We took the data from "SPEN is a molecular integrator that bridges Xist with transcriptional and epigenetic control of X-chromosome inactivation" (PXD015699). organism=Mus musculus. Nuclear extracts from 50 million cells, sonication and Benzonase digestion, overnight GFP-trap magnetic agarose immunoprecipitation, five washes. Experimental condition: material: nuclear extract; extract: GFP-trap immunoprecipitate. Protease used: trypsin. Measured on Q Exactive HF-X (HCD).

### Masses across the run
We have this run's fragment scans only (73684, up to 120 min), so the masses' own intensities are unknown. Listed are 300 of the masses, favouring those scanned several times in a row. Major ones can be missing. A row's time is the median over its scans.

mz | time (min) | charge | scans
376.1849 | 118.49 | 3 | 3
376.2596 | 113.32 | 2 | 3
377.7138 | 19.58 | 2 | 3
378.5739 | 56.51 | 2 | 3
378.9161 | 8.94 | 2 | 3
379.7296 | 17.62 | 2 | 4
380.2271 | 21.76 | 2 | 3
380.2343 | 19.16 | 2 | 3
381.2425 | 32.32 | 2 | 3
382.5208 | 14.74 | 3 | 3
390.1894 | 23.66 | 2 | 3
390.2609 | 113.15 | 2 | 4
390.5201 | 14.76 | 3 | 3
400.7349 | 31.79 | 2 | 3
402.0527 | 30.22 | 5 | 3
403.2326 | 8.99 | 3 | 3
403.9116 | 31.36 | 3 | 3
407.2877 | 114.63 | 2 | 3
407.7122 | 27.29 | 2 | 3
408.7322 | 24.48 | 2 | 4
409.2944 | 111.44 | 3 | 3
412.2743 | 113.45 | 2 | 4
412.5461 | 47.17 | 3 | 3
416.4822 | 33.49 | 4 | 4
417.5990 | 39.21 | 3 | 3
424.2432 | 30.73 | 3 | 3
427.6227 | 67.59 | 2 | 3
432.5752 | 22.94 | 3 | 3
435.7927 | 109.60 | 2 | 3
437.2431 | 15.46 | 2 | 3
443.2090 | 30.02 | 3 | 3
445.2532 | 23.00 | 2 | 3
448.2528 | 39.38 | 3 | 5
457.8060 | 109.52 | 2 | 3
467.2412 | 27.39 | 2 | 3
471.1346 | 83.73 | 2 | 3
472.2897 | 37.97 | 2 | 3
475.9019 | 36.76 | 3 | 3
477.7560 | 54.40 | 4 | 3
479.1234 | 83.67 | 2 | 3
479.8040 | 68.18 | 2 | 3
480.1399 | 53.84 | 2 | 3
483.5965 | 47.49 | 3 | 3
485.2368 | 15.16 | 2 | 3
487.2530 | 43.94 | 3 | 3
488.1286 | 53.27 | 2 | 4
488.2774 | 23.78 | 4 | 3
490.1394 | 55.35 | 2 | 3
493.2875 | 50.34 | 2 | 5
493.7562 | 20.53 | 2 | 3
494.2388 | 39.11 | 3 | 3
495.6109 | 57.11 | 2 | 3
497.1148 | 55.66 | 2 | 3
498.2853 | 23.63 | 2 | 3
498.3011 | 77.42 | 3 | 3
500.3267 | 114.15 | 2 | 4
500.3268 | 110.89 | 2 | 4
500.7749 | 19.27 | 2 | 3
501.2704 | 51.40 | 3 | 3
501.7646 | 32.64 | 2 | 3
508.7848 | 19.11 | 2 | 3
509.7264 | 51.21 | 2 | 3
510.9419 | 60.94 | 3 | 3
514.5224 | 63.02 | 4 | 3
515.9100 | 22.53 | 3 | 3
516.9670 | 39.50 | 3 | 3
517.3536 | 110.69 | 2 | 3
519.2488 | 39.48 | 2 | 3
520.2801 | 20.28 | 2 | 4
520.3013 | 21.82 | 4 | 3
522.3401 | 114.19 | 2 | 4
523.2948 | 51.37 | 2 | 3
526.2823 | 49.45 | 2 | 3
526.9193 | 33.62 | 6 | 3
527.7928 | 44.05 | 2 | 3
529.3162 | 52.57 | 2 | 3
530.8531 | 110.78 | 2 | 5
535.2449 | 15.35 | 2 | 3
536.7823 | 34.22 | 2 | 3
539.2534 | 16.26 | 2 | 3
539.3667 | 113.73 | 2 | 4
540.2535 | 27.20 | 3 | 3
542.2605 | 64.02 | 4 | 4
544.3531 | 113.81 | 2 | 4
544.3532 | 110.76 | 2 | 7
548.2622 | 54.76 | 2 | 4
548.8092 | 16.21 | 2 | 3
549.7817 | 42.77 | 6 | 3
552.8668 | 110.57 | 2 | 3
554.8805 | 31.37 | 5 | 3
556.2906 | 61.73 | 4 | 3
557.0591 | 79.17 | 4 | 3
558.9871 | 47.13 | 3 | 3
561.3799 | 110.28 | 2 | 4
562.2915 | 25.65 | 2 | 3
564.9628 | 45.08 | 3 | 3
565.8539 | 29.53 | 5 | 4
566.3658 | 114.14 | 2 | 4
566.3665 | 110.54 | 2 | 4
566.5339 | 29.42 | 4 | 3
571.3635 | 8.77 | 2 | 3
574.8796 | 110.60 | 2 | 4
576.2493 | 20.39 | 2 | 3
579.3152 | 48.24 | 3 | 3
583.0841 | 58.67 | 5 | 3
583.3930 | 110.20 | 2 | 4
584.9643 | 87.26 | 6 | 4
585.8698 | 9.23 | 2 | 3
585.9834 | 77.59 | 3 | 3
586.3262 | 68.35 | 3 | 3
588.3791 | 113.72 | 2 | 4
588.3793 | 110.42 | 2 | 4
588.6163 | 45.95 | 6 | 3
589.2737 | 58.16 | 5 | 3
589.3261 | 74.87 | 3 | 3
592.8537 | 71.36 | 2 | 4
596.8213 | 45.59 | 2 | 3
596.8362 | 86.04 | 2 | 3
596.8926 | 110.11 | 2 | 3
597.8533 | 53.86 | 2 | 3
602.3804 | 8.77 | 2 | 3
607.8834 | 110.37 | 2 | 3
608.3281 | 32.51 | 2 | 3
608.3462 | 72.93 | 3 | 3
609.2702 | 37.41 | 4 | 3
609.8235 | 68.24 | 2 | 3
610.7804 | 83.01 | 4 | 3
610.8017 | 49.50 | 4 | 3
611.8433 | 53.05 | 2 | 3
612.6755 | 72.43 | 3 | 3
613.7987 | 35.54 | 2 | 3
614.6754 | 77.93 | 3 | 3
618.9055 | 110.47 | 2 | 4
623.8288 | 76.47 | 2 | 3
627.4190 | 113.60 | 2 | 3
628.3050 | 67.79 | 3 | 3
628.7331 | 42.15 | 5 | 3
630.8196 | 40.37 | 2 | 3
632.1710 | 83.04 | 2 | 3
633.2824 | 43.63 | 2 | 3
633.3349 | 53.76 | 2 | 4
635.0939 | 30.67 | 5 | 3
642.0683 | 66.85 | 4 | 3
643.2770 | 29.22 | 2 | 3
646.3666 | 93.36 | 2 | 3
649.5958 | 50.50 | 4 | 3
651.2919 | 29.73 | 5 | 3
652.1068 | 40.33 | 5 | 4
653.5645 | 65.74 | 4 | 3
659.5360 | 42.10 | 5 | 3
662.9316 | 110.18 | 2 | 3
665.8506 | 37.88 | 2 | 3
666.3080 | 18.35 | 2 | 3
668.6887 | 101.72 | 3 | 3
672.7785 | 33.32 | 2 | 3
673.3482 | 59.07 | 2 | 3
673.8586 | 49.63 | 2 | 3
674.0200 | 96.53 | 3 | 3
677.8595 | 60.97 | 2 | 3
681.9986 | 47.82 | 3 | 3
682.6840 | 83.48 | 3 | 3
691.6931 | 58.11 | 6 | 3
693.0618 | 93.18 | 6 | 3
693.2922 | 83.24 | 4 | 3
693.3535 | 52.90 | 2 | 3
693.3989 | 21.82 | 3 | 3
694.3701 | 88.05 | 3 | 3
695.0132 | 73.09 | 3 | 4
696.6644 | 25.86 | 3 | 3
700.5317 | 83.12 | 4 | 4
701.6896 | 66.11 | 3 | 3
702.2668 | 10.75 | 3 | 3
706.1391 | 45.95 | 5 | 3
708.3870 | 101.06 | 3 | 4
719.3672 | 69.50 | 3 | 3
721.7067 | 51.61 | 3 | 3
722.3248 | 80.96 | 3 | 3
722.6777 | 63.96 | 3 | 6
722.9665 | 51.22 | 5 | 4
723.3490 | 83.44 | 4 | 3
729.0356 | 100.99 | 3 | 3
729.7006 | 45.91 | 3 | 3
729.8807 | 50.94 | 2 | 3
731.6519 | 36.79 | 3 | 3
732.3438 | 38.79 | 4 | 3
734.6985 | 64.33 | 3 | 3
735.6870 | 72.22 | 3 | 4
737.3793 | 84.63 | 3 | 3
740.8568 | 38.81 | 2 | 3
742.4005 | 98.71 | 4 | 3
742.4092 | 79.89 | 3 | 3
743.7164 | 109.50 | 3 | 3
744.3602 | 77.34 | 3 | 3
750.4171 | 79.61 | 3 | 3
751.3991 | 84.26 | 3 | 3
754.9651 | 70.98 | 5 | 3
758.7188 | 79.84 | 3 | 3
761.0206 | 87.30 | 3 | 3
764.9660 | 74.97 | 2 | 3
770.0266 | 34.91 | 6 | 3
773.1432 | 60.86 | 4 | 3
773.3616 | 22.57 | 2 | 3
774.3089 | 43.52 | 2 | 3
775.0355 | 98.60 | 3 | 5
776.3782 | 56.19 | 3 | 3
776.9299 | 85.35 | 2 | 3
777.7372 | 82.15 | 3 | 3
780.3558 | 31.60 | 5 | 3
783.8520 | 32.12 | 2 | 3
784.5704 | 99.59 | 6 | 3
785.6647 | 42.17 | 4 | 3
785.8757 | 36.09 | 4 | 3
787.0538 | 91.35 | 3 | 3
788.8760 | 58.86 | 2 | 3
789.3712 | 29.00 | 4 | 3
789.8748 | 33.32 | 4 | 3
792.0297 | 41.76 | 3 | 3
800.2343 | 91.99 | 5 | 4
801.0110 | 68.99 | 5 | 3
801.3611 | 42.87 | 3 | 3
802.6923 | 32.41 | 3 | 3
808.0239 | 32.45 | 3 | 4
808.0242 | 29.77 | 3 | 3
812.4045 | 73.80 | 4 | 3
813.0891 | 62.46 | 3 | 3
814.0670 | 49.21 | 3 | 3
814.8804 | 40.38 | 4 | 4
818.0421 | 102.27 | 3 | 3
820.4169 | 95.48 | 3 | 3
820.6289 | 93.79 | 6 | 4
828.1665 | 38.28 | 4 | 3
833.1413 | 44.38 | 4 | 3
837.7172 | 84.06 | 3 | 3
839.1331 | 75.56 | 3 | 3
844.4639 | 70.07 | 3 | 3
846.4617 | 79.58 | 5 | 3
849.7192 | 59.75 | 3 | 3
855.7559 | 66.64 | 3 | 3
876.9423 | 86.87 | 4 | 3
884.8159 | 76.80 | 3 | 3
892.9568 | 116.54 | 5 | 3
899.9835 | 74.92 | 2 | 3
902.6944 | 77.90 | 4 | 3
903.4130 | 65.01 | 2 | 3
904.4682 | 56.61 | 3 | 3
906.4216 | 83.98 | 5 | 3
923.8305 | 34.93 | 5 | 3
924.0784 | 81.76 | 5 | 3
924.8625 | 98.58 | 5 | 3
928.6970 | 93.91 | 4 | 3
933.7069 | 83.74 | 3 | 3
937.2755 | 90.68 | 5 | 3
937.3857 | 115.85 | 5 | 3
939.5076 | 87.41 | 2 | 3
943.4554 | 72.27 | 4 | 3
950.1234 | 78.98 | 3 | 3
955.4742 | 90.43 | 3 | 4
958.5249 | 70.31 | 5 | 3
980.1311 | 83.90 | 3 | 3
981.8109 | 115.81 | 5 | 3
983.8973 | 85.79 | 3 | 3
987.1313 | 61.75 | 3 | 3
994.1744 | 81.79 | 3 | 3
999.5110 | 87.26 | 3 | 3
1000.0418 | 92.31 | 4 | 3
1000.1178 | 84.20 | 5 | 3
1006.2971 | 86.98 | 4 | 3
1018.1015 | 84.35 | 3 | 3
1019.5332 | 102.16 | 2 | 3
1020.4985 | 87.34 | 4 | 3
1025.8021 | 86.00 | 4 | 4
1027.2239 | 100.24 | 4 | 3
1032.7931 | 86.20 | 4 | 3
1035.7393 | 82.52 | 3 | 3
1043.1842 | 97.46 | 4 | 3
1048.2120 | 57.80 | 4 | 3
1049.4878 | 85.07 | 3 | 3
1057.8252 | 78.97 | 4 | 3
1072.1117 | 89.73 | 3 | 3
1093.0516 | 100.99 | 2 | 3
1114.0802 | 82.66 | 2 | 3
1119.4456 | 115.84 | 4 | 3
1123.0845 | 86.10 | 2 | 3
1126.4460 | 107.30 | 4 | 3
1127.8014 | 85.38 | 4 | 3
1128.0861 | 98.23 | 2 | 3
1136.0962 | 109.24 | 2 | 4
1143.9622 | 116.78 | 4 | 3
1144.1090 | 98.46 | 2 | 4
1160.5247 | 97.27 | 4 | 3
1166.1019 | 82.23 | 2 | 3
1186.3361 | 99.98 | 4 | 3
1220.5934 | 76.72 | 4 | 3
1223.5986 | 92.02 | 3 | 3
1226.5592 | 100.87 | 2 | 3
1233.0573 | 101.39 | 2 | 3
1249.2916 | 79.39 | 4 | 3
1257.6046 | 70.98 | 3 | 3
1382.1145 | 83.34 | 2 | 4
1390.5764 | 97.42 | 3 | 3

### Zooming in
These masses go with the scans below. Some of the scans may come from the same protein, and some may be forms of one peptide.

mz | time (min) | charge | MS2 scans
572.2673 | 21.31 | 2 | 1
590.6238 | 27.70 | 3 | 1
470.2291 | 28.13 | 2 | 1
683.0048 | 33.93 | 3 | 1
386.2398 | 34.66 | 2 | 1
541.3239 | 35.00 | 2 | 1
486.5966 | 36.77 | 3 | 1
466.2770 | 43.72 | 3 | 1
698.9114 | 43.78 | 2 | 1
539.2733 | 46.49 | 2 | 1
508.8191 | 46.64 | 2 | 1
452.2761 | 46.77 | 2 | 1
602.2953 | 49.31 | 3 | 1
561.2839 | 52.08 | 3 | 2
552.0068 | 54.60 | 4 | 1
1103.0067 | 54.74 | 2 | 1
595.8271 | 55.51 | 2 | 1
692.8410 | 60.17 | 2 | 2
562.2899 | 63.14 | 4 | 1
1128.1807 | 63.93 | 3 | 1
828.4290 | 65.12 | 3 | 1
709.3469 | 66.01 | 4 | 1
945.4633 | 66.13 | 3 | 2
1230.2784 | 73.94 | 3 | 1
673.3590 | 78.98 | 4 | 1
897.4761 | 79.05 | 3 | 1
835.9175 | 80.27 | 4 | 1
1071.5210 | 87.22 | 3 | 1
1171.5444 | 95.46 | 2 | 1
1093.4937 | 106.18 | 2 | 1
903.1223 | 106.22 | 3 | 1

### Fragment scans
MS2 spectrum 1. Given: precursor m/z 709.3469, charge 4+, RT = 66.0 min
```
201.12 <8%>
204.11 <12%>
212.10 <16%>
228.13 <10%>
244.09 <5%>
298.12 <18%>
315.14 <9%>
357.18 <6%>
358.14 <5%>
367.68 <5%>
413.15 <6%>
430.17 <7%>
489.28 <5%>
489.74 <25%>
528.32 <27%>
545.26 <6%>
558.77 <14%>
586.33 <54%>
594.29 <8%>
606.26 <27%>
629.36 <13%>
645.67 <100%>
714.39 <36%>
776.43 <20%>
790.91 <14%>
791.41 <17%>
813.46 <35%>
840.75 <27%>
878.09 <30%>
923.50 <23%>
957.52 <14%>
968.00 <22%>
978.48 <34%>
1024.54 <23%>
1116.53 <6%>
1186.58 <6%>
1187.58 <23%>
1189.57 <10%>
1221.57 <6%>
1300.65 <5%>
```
Assignment: WQDIQNDPRYAILNEPFKGEMNR, highly likely
Ions assigned:
298.12 b2-NH3
315.14 b2
357.18 internal QDI
358.14 internal QND
367.68 y6++
413.15 b3-NH3
430.17 b3
489.74 y8++
545.26 y9-H2O++
606.26 y5
645.67 y16+++
840.75 y21+++
968.00 y16++
978.48 y8
1221.57 y10
Looks chimeric with: GTAYTFFTPGNLK, charge 2, m/z 708.86; its peaks: y5 528.32, y6 629.36, y7 776.43, y8 923.50, y9 1024.54

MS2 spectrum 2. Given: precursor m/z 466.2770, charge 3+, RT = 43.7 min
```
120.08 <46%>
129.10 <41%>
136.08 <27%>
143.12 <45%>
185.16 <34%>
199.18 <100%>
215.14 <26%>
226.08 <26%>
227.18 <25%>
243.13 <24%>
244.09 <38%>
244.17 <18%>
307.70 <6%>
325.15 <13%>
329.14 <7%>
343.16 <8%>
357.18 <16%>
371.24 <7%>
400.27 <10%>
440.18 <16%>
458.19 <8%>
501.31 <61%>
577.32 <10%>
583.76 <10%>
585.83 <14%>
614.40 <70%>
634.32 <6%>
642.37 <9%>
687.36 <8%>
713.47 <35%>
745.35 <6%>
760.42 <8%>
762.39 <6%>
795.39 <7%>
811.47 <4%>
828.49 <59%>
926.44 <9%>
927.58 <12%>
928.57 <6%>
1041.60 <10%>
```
Assignment: IIENVDVITRPK, almost certain
Ions assigned:
129.10 y1-H2O
199.18 a2
215.14 internal IT
226.08 internal EN-H2O
227.18 b2
243.13 internal IE
244.09 internal EN
244.17 y2
307.70 y5++
325.15 internal ENV-H2O
329.14 internal NVD
343.16 internal ENV
357.18 internal IEN
371.24 internal ITR
400.27 y3
458.19 internal ENVD
501.31 y4
585.83 y10++
614.40 y5
642.37 y11++
713.47 y6
811.47 y7-NH3
828.49 y7
1041.60 y9

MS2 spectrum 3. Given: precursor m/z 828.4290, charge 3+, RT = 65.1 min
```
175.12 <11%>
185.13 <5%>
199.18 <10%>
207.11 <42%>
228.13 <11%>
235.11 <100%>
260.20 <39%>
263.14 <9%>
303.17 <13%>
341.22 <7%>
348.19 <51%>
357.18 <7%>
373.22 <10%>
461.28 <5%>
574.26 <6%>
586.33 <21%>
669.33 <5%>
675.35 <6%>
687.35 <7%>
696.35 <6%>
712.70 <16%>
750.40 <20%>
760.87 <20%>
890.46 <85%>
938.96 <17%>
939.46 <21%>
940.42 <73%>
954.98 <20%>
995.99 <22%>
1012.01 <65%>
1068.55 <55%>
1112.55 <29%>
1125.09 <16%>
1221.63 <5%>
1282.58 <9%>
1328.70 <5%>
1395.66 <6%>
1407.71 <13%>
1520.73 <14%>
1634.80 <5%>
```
Assignment: YAILNEPFKGEMNRGNFLEIK, highly likely
Ions assigned:
185.13 internal AI
207.11 a2
228.13 internal LN
235.11 b2
260.20 y2
341.22 internal ILN
348.19 b3
357.18 internal LNE
373.22 internal PFK
461.28 b4
712.70 y18+++
750.40 y19+++
890.46 y15++
954.98 y16++
1012.01 y17++
1068.55 y18++
1112.55 b19++
1125.09 y19++
1221.63 y10
1407.71 y12

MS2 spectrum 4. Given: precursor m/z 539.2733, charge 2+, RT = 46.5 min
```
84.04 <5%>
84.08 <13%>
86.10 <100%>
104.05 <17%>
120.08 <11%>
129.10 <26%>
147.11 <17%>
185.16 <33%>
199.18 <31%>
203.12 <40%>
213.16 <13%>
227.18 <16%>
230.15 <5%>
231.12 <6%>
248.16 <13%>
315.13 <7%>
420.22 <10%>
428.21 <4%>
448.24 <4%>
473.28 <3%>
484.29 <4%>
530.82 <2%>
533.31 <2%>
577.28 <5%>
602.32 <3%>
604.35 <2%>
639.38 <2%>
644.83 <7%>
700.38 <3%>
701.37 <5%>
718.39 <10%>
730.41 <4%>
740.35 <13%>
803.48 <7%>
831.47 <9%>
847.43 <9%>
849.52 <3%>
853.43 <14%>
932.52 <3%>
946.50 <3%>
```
Assignment: MVDQAIWSK, almost certain
Ions assigned:
84.04 imm(Q-NH3)
84.08 imm(K-NH3)
86.10 imm(L/I)
104.05 imm(M)
129.10 y1-H2O
147.11 y1
203.12 a2
231.12 b2
315.13 internal DQA
420.22 y3
428.21 internal DQAI
533.31 y4
604.35 y5
847.43 y7
946.50 y8

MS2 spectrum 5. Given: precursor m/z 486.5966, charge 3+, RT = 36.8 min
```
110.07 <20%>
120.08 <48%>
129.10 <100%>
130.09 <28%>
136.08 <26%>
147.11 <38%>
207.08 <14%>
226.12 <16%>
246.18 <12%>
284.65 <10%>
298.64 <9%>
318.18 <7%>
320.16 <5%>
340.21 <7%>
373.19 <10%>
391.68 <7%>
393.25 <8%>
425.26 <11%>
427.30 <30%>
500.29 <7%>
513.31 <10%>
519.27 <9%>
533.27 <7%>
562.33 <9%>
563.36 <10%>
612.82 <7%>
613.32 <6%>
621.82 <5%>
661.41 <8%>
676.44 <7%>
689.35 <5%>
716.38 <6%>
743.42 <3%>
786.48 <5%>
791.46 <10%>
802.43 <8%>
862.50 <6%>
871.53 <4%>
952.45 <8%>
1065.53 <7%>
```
Assignment: SKENHADLGIFVK, almost certain
Ions assigned:
110.07 imm(H)
120.08 imm(F)
129.10 y1-H2O
130.09 y1-NH3
147.11 y1
246.18 y2
298.64 b5++
318.18 internal GIF
391.68 b7++
393.25 y3
500.29 y9++
533.27 b10++
563.36 y5
612.82 y11-H2O++
613.32 y11-NH3++
621.82 y11++
676.44 y6
791.46 y7
862.50 y8
952.45 b9
1065.53 b10

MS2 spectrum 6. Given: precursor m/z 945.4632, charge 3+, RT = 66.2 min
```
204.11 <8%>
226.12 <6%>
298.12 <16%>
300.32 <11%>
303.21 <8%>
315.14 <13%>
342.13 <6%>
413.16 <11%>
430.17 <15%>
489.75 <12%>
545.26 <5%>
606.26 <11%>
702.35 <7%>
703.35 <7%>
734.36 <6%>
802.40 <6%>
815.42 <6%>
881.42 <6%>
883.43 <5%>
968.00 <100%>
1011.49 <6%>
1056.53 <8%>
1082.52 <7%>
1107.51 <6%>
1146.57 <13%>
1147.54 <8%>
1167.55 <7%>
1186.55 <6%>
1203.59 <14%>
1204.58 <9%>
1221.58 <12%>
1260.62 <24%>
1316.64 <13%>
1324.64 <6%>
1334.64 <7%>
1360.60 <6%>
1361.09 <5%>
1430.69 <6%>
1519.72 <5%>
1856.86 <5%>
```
Same neutral mass as scan 1, in a different charge state and at about the same time. The peaks in common include that scan's b2, b3, y5, y8++, y10 and y16++.
Assignment: WQDIQNDPRYAILNEPFKGEMNR, almost certain
Ions assigned:
298.12 b2-NH3
315.14 b2
430.17 b3
489.75 y8++
545.26 y9-H2O++
606.26 y5
734.36 y6
802.40 y20+++
881.42 y7
883.43 y22+++
968.00 y16++
1082.52 y18++
1107.51 y9
1146.57 y19++
1221.58 y10
1260.62 y21++
1316.64 y11-H2O
1324.64 y22++
1334.64 y11
1430.69 y12-NH3
1856.86 b15

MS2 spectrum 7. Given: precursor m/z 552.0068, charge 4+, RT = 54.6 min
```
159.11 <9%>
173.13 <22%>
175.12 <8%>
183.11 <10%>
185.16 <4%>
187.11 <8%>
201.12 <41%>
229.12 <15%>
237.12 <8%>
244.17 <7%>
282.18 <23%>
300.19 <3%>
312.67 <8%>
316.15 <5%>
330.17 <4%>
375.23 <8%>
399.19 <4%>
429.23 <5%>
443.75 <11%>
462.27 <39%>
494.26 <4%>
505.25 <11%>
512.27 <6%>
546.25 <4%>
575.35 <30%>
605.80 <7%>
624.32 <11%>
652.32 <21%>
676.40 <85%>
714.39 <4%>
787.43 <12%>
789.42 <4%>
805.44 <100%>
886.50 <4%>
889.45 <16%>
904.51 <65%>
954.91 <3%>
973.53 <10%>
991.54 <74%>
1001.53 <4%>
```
Assignment: AAYLNMSEDPSHPSMALNTR, about even
Ions assigned:
175.12 y1
505.25 y9-NH3++
605.80 y11++
889.45 y8
Looks chimeric with: ISVETISSLR, charge 2, m/z 552.82; its peaks: b2 201.12, b3 300.19, y3 375.23, b4 429.23, y4 462.27, y5 575.35, y6 676.40, y7 805.44, y8 904.51, y9 991.54

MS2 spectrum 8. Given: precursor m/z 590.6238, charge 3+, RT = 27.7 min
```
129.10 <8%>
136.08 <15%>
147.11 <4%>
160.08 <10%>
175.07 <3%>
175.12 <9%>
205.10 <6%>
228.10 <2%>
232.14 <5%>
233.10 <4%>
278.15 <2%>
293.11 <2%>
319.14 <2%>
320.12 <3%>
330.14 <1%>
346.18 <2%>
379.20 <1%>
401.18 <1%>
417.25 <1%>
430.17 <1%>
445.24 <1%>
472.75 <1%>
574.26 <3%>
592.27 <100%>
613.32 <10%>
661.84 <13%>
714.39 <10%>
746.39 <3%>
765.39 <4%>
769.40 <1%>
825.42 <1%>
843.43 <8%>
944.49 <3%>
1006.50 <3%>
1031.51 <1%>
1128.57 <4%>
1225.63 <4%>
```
Assignment: MTGSAPPPSPTPNKEMK, almost certain
Ions assigned:
129.10 y1-H2O
147.11 y1
205.10 a2
233.10 b2
278.15 y2
379.20 internal PPPS
430.17 b5-H2O
472.75 y8++
613.32 y11++
661.84 y12++
746.39 y6
944.49 y8
1031.51 y9
1128.57 y10
1225.63 y11

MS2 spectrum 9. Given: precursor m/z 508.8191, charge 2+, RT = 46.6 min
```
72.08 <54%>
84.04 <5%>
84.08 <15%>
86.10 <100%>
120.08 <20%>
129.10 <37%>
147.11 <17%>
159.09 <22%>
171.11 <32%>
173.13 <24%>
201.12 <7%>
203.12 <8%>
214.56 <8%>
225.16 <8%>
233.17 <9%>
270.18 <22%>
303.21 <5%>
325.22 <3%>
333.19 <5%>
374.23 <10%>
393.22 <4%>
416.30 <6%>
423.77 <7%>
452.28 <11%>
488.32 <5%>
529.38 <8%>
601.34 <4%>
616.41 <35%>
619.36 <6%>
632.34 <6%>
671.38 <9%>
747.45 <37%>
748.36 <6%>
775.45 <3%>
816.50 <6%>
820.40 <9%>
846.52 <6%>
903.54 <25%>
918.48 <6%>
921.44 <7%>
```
Assignment: IGVMSLIRK, almost certain
Ions assigned:
72.08 imm(V)
84.08 imm(K-NH3)
86.10 imm(L/I)
129.10 y1-H2O
147.11 y1
171.11 b2
173.13 internal SL-CO
201.12 internal SL
270.18 b3
303.21 y2
374.23 y6++
416.30 y3
423.77 y7++
452.28 y8++
529.38 y4
616.41 y5
747.45 y6
846.52 y7
903.54 y8

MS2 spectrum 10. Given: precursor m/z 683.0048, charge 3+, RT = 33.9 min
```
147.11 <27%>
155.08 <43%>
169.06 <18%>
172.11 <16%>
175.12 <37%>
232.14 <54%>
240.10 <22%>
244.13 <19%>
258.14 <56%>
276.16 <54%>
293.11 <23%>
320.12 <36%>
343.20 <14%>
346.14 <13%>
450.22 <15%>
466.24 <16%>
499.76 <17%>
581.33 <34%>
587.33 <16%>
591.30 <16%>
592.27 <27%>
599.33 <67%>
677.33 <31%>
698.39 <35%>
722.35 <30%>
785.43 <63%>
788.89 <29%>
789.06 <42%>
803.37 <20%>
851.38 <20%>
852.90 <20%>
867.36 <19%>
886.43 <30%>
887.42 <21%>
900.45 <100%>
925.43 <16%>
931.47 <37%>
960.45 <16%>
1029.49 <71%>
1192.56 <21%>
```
Assignment: KDVMLQNGETPKDLSDEK, highly likely
Ions assigned:
147.11 y1
244.13 b2
258.14 y2-H2O
276.16 y2
343.20 b3
346.14 internal DVM
466.24 y8++
587.33 b5
591.30 y5
677.33 parent-NH3+++
852.90 y15++
931.47 y8

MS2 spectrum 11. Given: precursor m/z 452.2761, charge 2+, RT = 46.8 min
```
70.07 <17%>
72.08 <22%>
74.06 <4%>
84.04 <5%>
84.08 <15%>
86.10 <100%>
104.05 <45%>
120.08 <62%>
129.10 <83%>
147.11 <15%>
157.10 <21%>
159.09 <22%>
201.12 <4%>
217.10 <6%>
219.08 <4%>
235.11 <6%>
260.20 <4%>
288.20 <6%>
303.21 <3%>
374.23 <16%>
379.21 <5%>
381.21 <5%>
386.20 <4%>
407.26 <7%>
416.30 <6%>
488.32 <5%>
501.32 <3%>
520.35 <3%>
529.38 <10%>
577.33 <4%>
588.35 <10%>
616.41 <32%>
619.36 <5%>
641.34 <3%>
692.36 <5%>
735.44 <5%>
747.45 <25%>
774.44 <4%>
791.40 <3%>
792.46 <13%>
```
Compared with scan 9, the neutral mass is about 113.09 Da lighter. Shared peaks include scan 9's y1, y2, y3, y4, y5, y6 and y6++. Shifted by that mass: scan 9's b3 to 157.10 (b2 here).
Assignment: GVMSLIRK, almost certain
Ions assigned:
72.08 imm(V)
84.08 imm(K-NH3)
86.10 imm(L/I)
104.05 imm(M)
129.10 a2
147.11 y1
157.10 b2
201.12 internal SL
219.08 internal MS
303.21 y2
374.23 y6++
416.30 y3
529.38 y4
616.41 y5
747.45 y6

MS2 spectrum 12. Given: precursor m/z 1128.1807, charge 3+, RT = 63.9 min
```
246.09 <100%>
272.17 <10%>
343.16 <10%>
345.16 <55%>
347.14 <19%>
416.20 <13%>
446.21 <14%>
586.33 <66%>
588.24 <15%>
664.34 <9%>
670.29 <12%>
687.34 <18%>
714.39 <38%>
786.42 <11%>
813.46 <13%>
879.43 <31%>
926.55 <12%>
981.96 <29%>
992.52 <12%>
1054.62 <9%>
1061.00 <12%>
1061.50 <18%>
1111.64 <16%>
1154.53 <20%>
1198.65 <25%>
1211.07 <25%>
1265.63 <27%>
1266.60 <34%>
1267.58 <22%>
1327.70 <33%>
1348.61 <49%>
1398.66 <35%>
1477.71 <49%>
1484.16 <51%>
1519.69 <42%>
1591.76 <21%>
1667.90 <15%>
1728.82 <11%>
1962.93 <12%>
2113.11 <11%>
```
Assignment: MNVAGDVFQNGESAPHHNPDSWISQSASFPR, almost certain
Ions assigned:
246.09 b2
272.17 y2
343.16 internal VAGD
345.16 b3
416.20 b4
588.24 b6
664.34 y6
670.29 b7-NH3
879.43 y8
981.96 y17++
992.52 y9
1061.00 y19++
1061.50 y19++ M+1
1211.07 y22++
1265.63 y11
1348.61 y24++
1477.71 y13
1484.16 y27++
1519.69 y28++
1591.76 y14
1728.82 y15
1962.93 y17

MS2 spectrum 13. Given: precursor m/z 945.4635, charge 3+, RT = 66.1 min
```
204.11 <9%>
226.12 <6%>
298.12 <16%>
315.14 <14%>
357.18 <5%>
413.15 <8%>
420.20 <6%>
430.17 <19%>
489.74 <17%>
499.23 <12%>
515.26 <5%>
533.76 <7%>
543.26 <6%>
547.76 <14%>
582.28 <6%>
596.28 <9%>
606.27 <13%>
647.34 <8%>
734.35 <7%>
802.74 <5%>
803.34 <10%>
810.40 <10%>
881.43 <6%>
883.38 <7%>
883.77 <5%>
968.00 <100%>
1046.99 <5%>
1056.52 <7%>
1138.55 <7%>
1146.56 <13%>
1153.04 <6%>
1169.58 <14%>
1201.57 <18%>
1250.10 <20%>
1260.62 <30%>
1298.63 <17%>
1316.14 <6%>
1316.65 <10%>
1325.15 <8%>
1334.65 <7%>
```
Same precursor as scan 6 and at about the same time. Shared peaks include scan 6's y5, y6, y7, y8++, y11, y16++, y19++ and y21++.
Assignment: WQDIQNDPRYAILNEPFKGEMNR, highly likely
Ions assigned:
298.12 b2-NH3
315.14 b2
357.18 internal QDI
413.15 b3-NH3
420.20 y3
430.17 b3
489.74 y8++
515.26 a4
543.26 b4
606.27 y5
734.35 y6
881.43 y7
968.00 y16++
1146.56 y19++
1260.62 y21++
1316.14 y22-NH3++
1316.65 y11-H2O
1334.65 y11

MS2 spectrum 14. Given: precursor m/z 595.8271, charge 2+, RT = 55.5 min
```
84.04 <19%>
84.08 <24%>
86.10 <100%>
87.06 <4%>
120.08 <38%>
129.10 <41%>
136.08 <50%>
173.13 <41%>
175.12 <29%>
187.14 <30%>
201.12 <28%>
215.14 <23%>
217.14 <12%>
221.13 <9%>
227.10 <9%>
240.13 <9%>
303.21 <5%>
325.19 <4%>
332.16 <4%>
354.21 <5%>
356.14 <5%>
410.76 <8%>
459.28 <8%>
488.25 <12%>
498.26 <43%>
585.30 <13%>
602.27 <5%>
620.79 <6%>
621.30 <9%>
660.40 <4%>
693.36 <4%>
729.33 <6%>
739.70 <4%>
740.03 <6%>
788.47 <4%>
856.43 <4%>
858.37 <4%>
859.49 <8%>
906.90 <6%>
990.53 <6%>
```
Assignment: no peptide assigned

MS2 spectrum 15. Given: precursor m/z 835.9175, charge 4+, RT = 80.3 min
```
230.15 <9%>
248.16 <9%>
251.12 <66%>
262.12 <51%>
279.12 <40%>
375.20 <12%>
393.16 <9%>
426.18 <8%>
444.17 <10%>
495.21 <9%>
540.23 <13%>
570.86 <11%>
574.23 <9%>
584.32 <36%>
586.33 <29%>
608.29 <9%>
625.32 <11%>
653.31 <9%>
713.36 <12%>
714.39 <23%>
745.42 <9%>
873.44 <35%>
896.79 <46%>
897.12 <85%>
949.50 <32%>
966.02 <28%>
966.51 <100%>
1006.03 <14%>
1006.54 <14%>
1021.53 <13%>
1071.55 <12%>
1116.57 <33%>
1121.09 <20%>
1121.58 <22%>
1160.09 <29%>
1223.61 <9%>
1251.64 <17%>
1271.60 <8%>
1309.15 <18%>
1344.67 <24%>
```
Assignment: FMFNIADGGFTELHSLWQNEERAATVTKK, highly likely
Ions assigned:
251.12 a2
262.12 internal GGF
279.12 b2
375.20 internal FNI
393.16 internal MFN
426.18 b3
540.23 b4
625.32 a5
653.31 b5
896.79 y24+++
897.12 y24+++ M+1
949.50 y16++
1006.03 y17++
1021.53 y27+++
1121.09 y19++
1251.64 y22++
1309.15 y23++
1344.67 y24++

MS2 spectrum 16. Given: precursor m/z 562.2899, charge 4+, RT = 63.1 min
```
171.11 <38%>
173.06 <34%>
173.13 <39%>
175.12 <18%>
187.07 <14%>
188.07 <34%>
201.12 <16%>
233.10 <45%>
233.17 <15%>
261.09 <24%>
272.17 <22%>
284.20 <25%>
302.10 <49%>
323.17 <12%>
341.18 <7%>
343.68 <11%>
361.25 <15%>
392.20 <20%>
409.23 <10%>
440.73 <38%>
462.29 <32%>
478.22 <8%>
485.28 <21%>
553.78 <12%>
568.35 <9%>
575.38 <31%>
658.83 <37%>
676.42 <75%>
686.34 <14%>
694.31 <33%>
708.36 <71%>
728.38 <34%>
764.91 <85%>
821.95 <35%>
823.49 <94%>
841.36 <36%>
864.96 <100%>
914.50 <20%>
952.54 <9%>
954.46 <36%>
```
Assignment: MEGTVSLLVFRQEEAFHPR, almost certain
Ions assigned:
175.12 y1
233.10 a2
261.09 b2
272.17 y2
392.20 y3-NH3
409.23 y3
658.83 y10++
708.36 y11++
764.91 y12++
864.96 y14++
914.50 y15++

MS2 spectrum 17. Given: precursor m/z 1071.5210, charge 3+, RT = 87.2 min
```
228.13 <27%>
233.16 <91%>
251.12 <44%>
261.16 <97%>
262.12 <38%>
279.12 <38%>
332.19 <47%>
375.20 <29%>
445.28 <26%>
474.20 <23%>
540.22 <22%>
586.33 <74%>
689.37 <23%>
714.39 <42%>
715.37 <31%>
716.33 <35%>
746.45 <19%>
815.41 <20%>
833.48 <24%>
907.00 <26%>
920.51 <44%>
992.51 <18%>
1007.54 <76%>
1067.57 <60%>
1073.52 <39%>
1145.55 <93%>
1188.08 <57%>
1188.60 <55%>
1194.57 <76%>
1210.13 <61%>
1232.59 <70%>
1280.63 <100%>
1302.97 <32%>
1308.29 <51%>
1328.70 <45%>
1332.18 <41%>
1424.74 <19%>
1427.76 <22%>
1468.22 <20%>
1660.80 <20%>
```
Relative to scan 15, this peptide measures about 128.10 Da lighter. The peaks in common include scan 15's b2 and b4. Shifted by that mass, divided by the ion's charge: that scan's y24++ to 1280.63 (y23++ here).
Assignment: FMFNIADGGFTELHSLWQNEERAATVTK, about even
Ions assigned:
251.12 a2
279.12 b2
540.22 b4
746.45 y7
1280.63 y23++

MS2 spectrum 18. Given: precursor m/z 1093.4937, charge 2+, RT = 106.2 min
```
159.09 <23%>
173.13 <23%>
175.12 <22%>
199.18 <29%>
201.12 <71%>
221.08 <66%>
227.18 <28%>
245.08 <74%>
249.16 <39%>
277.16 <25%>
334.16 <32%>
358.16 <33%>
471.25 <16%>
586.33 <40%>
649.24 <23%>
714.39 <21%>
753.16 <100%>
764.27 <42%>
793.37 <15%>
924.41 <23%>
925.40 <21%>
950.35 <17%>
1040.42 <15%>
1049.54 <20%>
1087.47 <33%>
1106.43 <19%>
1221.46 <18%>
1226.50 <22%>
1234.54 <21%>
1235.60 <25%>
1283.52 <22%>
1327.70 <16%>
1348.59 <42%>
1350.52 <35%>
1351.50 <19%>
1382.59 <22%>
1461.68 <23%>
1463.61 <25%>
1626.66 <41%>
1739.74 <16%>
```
Assignment: YLPDGSYEDWGVDELIISD, almost certain
Ions assigned:
159.09 imm(W)
221.08 y2
249.16 a2
277.16 b2
334.16 y3
358.16 internal DEL
471.25 internal DELI
649.24 internal PDGSYE
925.40 b8
1040.42 b9
1226.50 b10
1283.52 b11
1382.59 b12
1626.66 b14
1739.74 b15

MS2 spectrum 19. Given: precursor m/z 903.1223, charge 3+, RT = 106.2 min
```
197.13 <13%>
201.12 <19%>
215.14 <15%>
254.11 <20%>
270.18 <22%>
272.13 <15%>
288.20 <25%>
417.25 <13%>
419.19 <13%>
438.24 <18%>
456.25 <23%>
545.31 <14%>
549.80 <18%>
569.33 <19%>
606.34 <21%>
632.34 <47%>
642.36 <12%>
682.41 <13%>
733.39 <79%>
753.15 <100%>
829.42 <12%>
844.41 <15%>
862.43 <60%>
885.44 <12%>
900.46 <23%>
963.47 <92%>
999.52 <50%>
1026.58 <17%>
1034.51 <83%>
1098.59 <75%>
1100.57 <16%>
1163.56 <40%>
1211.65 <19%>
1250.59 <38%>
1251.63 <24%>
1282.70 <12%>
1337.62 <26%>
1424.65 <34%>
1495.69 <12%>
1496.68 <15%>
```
Assignment: LGVADIIDCVVLASSSEATETSQELR via the M+1 peak, almost certain
Ions assigned:
270.18 b3
288.20 y2
417.25 y3
438.24 b5-H2O
456.25 b5
545.31 y4
569.33 b6
632.34 y5
682.41 b7
733.39 y6
844.41 y7-H2O
862.43 y7
900.46 b9
963.47 y8
999.52 b10
1034.51 y9
1098.59 b11
1163.56 y10
1250.59 y11
1282.70 b13
1337.62 y12
1424.65 y13
1495.69 y14

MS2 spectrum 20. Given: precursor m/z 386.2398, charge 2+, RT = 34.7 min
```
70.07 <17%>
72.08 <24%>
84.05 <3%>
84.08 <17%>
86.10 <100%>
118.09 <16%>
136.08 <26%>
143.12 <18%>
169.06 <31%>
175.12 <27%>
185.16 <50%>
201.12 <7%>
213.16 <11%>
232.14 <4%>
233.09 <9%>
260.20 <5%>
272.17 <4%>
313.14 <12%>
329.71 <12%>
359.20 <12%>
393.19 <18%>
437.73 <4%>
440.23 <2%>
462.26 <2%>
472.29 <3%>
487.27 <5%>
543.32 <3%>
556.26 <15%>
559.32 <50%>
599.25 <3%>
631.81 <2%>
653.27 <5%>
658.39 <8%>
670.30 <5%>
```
Assignment: IVSLPSR, almost certain
Ions assigned:
70.07 imm(P)
72.08 imm(V)
86.10 imm(L/I)
175.12 y1
185.16 a2
201.12 internal SL
213.16 b2
359.20 y3
472.29 y4
559.32 y5
658.39 y6

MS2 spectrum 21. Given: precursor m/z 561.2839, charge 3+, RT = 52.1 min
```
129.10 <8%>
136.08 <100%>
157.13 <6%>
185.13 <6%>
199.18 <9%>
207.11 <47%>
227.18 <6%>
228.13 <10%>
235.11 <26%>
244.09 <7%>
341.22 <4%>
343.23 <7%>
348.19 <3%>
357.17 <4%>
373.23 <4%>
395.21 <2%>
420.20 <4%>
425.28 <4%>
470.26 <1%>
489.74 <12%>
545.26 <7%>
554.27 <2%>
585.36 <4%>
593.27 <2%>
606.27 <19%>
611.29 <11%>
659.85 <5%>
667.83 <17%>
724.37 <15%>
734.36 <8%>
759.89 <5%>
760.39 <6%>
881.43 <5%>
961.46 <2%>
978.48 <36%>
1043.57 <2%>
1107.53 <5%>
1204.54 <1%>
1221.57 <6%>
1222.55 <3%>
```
Relative to scan 3, the neutral mass is about 801.44 Da lighter. The peaks in common include that scan's b2 and b3. Moved by the same mass, divided by the ion's charge: that scan's y10 to 420.20 (y3 here), y12 to 606.27 (y5 here), y15++ to 489.74 (y8++ here), y16++ to 554.27 (y9++ here), y17++ to 611.29 (y10++ here).
Assignment: YAILNEPFKGEMNR, almost certain
Ions assigned:
136.08 imm(Y)
157.13 internal AI-CO
185.13 internal AI
199.18 internal IL-CO
207.11 a2
227.18 internal IL
228.13 internal LN
235.11 b2
244.09 internal NE
341.22 internal ILN
348.19 b3
357.17 internal LNE
373.23 internal PFK
420.20 y3
470.26 internal ILNE
489.74 y8++
545.26 y9-H2O++
554.27 y9++
606.27 y5
611.29 y10++
667.83 y11++
724.37 y12++
734.36 y6
759.89 y13++
760.39 y13++ M+1
881.43 y7
961.46 y8-NH3
978.48 y8
1107.53 y9
1204.54 y10-NH3
1221.57 y10

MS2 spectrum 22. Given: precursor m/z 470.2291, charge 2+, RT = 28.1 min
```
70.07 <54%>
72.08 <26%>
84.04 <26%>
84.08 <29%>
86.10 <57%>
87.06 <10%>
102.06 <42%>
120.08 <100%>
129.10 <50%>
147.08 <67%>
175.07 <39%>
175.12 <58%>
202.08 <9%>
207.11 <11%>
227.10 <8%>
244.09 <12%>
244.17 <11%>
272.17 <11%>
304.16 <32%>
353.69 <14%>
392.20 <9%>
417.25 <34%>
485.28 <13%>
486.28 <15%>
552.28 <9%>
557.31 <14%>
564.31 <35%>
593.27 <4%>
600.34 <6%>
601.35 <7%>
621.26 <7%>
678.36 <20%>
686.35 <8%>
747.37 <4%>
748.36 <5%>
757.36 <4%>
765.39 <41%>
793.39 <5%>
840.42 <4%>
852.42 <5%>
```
Assignment: SSSNFIER, almost certain
Ions assigned:
84.04 imm(E-H2O)
86.10 imm(L/I)
87.06 imm(N)
102.06 imm(E)
120.08 imm(F)
147.08 a2
175.07 b2
175.12 y1
202.08 internal SN
244.09 b3-H2O
304.16 y2
417.25 y3
564.31 y4
678.36 y5
747.37 y6-H2O
748.36 y6-NH3
765.39 y6
852.42 y7

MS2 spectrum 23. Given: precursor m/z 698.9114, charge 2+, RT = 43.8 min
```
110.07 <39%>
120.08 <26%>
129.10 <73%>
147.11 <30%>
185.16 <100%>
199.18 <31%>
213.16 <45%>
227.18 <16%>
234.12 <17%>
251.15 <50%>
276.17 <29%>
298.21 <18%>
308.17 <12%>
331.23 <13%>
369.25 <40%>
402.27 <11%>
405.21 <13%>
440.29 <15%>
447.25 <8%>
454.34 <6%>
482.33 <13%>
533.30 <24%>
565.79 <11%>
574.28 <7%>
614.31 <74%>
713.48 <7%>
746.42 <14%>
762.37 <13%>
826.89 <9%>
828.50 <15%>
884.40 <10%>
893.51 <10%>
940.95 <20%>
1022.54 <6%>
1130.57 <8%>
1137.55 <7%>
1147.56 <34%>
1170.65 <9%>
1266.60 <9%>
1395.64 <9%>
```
Same neutral mass as scan 2, at another charge and at about the same time. Recurring here: that scan's b2, y6 and y7.
Assignment: IIENVDVITRPK, highly likely
Ions assigned:
129.10 y1-H2O
147.11 y1
199.18 a2
227.18 b2
713.48 y6
828.50 y7
1170.65 y10
Looks chimeric with: VILDEKEEDEFNVKETR, charge 3, m/z 698.35; its peaks: b2 213.16, y2 276.17, y3 405.21, y4 533.30, y6 746.42, y9 1137.55, y10 1266.60, y11 1395.64

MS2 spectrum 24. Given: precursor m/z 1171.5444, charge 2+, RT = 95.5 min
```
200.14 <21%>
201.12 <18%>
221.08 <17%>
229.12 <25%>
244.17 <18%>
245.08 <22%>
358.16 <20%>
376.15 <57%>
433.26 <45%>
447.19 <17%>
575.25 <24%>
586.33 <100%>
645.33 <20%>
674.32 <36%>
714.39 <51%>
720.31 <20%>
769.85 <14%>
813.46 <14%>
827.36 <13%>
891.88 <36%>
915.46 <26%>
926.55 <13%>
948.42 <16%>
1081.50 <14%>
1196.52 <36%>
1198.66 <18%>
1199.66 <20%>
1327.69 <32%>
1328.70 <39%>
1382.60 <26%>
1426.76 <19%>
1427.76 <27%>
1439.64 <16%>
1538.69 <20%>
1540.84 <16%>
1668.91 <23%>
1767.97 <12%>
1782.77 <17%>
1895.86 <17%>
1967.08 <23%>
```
Against scan 18, this peptide measures about 156.10 Da heavier. Recurring here: that scan's y2. Moved by the same mass: that scan's b2 to 433.26 (b3 here), b8 to 1081.50 (b9 here), b9 to 1196.52 (b10 here), b10 to 1382.60 (b11 here), b11 to 1439.64 (b12 here).
Assignment: RYLPDGSYEDWGVDELIISD, almost certain
Ions assigned:
221.08 y2
358.16 internal DEL
433.26 b3
645.33 b5
720.31 b12++
769.85 b13++
827.36 b14++
891.88 b15++
948.42 b16++
1081.50 b9
1196.52 b10
1382.60 b11
1439.64 b12
1538.69 b13
1782.77 b15
1895.86 b16

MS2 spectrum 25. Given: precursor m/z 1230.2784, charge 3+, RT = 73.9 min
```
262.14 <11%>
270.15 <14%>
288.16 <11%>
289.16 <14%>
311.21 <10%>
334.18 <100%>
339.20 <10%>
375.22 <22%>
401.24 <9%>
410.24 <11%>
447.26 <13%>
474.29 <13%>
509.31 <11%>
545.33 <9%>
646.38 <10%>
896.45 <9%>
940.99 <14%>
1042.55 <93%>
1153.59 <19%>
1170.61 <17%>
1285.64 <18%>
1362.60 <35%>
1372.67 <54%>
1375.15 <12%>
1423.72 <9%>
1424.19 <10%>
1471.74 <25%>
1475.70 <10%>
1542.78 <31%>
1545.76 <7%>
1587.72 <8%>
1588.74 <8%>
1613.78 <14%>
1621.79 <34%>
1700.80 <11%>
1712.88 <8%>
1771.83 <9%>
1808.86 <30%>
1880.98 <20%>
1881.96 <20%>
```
Assignment: GYILPEESYIHTNYQPAGIAVSDQPGNQTAVLDK, highly likely
Ions assigned:
262.14 y2
334.18 b3
339.20 internal PAGI
375.22 y3
410.24 internal PAGIA
447.26 b4
474.29 y4
545.33 y5
646.38 y6
940.99 y19++
1042.55 y10
1153.59 y11-NH3
1170.61 y11
1285.64 y12
1372.67 y13
1471.74 y14
1542.78 y15
1621.79 y30++
1712.88 y17
1808.86 b15
1880.98 y19

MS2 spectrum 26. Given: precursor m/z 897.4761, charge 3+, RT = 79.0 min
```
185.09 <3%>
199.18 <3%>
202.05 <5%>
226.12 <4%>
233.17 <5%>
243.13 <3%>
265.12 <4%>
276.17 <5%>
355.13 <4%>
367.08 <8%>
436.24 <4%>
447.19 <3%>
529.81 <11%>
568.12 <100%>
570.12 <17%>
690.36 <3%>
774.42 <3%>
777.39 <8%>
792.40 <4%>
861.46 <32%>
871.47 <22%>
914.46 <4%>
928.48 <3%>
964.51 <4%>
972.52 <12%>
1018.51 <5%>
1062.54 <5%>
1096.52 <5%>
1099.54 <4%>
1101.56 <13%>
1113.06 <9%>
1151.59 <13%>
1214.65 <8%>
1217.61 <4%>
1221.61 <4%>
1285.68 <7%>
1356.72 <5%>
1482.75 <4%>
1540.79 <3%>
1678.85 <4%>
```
Assignment: LFKPSFDVTDALAALETPNAASQKR, highly likely
Ions assigned:
233.17 a2
436.24 y8++
447.19 internal PSFD
774.42 y7
871.47 y8
928.48 y18++
972.52 y9
1018.51 b9-NH3
1101.56 y10
1151.59 y22++
1214.65 y11
1221.61 b11
1285.68 y12
1356.72 y13

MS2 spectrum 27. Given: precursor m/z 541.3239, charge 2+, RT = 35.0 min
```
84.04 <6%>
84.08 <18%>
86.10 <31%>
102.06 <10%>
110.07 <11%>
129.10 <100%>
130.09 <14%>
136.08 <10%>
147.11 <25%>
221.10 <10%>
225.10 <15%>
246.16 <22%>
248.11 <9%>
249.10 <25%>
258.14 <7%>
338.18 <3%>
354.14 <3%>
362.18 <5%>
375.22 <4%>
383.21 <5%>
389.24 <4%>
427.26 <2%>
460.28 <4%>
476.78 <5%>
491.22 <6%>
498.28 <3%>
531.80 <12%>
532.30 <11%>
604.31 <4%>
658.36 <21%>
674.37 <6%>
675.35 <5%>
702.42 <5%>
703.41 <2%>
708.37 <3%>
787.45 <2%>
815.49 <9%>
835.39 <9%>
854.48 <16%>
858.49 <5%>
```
Assignment: not identified

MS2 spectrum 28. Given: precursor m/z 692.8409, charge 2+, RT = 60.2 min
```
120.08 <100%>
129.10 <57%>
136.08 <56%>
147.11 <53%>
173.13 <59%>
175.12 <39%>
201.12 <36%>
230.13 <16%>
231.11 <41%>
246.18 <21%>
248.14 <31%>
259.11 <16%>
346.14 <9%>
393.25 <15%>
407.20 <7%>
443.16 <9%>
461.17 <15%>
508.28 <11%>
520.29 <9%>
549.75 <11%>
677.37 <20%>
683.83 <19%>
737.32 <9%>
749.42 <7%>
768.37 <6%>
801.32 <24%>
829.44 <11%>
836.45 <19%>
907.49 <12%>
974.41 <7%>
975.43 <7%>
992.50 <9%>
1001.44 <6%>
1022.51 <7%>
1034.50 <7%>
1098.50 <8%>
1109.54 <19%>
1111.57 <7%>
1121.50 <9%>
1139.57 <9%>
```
Assignment: QFSDASQLDFVK, almost certain
Ions assigned:
120.08 imm(F)
129.10 y1-H2O
147.11 y1
246.18 y2
248.14 a2
259.11 b2-NH3
346.14 b3-NH3
393.25 y3
461.17 b4-NH3
508.28 y4
683.83 parent-H2O++
749.42 y6
836.45 y7
907.49 y8
974.41 b9-H2O
1022.51 y9
1109.54 y10
1121.50 b10-H2O

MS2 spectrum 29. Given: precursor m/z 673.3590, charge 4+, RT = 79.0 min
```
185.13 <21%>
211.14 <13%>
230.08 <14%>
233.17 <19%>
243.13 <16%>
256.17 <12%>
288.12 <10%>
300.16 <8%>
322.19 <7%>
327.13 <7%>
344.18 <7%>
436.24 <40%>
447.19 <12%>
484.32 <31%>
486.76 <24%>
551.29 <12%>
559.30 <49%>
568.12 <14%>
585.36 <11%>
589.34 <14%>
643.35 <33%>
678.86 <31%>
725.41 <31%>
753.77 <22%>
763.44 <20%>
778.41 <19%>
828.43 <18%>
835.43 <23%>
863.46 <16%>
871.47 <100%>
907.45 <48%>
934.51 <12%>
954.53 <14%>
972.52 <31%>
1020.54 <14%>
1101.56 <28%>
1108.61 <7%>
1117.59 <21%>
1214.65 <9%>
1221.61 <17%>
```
Same neutral mass as scan 26, at another charge and at about the same time. Shared peaks include scan 26's b11, y8, y8++, y9, y10 and y11.
Assignment: LFKPSFDVTDALAALETPNAASQKR, highly likely
Ions assigned:
185.13 internal AL
233.17 a2
243.13 internal LE
256.17 internal ALA
288.12 internal TDA
300.16 internal DAL
344.18 internal LET
436.24 y8++
447.19 internal PSFD
486.76 y9++
551.29 y10++
589.34 y5
643.35 y12++
678.86 y13++
828.43 y16++
835.43 b7
871.47 y8
934.51 b8
972.52 y9
1101.56 y10
1214.65 y11
1221.61 b11

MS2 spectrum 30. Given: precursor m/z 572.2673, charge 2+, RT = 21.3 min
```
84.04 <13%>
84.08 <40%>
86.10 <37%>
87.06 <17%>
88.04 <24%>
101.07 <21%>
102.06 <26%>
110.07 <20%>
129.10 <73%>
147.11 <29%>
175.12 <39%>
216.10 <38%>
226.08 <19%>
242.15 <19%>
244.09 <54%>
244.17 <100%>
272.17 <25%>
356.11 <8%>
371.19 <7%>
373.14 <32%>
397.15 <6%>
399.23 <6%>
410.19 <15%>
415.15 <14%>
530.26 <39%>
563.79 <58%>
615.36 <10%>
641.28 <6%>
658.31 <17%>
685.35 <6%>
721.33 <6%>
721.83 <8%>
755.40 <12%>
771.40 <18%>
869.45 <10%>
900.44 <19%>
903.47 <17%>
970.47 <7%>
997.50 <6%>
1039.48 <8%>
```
Assignment: NEELQGNDPK, almost certain
Ions assigned:
84.04 imm(E-H2O)
84.08 imm(K-NH3)
86.10 imm(L/I)
87.06 a1
88.04 imm(D)
101.07 imm(Q)
102.06 imm(E)
129.10 y1-H2O
147.11 y1
216.10 a2
226.08 b2-H2O
242.15 internal LQ
244.09 b2
244.17 y2
356.11 b3-NH3
371.19 internal ELQ
373.14 b3
415.15 internal QGND
530.26 y5
658.31 y6
771.40 y7
900.44 y8

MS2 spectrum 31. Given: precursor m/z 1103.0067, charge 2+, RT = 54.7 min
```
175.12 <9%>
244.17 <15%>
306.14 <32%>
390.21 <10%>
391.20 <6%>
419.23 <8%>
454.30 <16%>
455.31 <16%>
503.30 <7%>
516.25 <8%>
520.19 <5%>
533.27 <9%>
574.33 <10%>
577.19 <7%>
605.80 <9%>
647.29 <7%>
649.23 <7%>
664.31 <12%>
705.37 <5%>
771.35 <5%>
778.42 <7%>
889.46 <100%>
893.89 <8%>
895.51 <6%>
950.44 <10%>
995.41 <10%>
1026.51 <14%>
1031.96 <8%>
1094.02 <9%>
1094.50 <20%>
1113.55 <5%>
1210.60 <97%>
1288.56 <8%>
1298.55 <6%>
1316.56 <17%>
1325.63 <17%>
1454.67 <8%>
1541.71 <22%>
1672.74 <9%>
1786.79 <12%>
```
Assignment: AAYLNMSEDPSHPSMALNTR, almost certain
Ions assigned:
175.12 y1
306.14 b3
390.21 y3
391.20 internal YLN
419.23 b4
503.30 y4
516.25 b5-NH3
533.27 b5
574.33 y5
605.80 y11++
647.29 b6-NH3
664.31 b6
705.37 y6
771.35 y14++
889.46 y8
893.89 y16++
950.44 y17++
995.41 b9
1026.51 y9
1031.96 y18++
1094.50 parent-NH3++
1113.55 y10
1210.60 y11
1288.56 a12
1298.55 b12-H2O
1316.56 b12
1325.63 y12
1454.67 y13
1541.71 y14
1672.74 y15
1786.79 y16

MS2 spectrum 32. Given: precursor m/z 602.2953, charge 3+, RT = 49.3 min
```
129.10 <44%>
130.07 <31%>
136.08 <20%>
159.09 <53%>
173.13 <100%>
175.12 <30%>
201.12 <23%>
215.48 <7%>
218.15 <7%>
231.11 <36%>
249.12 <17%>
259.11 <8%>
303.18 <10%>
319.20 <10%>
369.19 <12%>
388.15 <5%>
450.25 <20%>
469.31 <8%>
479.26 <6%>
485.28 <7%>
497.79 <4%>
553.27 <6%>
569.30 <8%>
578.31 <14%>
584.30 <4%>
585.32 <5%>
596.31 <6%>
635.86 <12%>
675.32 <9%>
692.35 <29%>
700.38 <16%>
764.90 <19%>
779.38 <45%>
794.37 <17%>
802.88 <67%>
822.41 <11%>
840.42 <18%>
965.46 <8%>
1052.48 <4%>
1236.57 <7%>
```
Assignment: SLPRDPSSWSNQFQR, almost certain
Ions assigned:
159.09 imm(W)
173.13 a2
175.12 y1
201.12 b2
303.18 y2
369.19 internal PRD
450.25 y3
553.27 internal PRDPS
569.30 b5
578.31 y4
675.32 y5-NH3
692.35 y5
779.38 y6
794.37 y13-NH3++
802.88 y13++
822.41 b8-H2O
840.42 b8
965.46 y7
1052.48 y8
1236.57 y10

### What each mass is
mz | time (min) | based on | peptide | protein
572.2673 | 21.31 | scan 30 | NEELQGNDPK | Zmym2
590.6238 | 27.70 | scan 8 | MTGSAPPPSPTPNKEMK | Zmym2
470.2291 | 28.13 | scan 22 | SSSNFIER | Zmym2
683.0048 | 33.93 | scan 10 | KDVMLQNGETPKDLSDEK | Chd4
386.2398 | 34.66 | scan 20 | IVSLPSR | Topbp1
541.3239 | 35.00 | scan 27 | not assigned | -
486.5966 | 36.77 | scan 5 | SKENHADLGIFVK | Pard3
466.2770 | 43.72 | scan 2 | IIENVDVITRPK | Actr8
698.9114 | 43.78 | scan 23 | IIENVDVITRPK | Actr8
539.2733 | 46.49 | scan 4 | MVDQAIWSK | Actr8
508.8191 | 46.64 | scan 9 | IGVMSLIRK | Chd4
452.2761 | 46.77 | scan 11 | GVMSLIRK | Chd4
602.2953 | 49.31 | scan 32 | SLPRDPSSWSNQFQR | Pard3
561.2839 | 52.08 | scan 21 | YAILNEPFKGEMNR | Chd4
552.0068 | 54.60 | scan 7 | AAYLNMSEDPSHPSMALNTR (uncertain) | Chd4, if the peptide is right
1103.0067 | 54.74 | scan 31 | AAYLNMSEDPSHPSMALNTR | Chd4
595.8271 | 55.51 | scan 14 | not assigned | -
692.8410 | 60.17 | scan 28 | QFSDASQLDFVK | Pard3
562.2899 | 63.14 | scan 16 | MEGTVSLLVFRQEEAFHPR | Pard3
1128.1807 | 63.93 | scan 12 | MNVAGDVFQNGESAPHHNPDSWISQSASFPR | Zmym2
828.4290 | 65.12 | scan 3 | YAILNEPFKGEMNRGNFLEIK | Chd4
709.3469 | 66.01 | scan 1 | WQDIQNDPRYAILNEPFKGEMNR | Chd4
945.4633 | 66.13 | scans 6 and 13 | WQDIQNDPRYAILNEPFKGEMNR | Chd4
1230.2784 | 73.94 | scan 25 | GYILPEESYIHTNYQPAGIAVSDQPGNQTAVLDK | Topbp1
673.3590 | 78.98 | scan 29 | LFKPSFDVTDALAALETPNAASQKR | Topbp1
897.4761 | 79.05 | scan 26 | LFKPSFDVTDALAALETPNAASQKR | Topbp1
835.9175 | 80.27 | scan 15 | FMFNIADGGFTELHSLWQNEERAATVTKK | Chd4
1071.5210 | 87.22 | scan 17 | FMFNIADGGFTELHSLWQNEERAATVTK (uncertain) | Chd4, if the peptide is right
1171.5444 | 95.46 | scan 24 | RYLPDGSYEDWGVDELIISD | Polr2f
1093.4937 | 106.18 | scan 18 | YLPDGSYEDWGVDELIISD | Polr2f
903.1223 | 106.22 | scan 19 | LGVADIIDCVVLASSSEATETSQELR via the M+1 peak | Nfatc2ip

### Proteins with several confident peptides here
- Scans 1, 3, 6, 9, 10, 11, 13, 15, 21 and 31: 8 peptides of Chromodomain-helicase-DNA-binding protein 4 (Chd4, Q6PDQ2). These scans cover residues 1489-1497, 1673-1690, 1699-1727, 1752-1781 and 1805-1824 of its 1915 residues. Scans 7 and 17 may belong here too.
- Scans 2, 4 and 23: 2 peptides of Actin-related protein 8 (Actr8, Q8R2S9). These scans cover residues 112-120 and 566-577 of its 624 residues.
- Scans 5, 16, 28 and 32: 4 peptides of Partitioning defective 3 homolog (Pard3, Q99NH2). These scans cover residues 201-215, 536-554, 610-622 and 832-843 of its 1333 residues.
- Scans 8, 12, 22 and 30: 4 peptides of Zinc finger MYM-type protein 2 (Zmym2, Q9CU65). These scans cover residues 89-98, 134-141, 264-294 and 829-845 of its 1376 residues.
- Scans 18 and 24: 2 peptides of DNA-directed RNA polymerases I, II, and III subunit RPABC2 (Polr2f, P61219). These scans cover residues 108-127 of its 127 residues.
- Scans 20, 25, 26 and 29: 3 peptides of DNA topoisomerase 2-binding protein 1 (Topbp1, Q6ZQF0). These scans cover residues 433-466, 585-591 and 835-859 of its 1515 residues.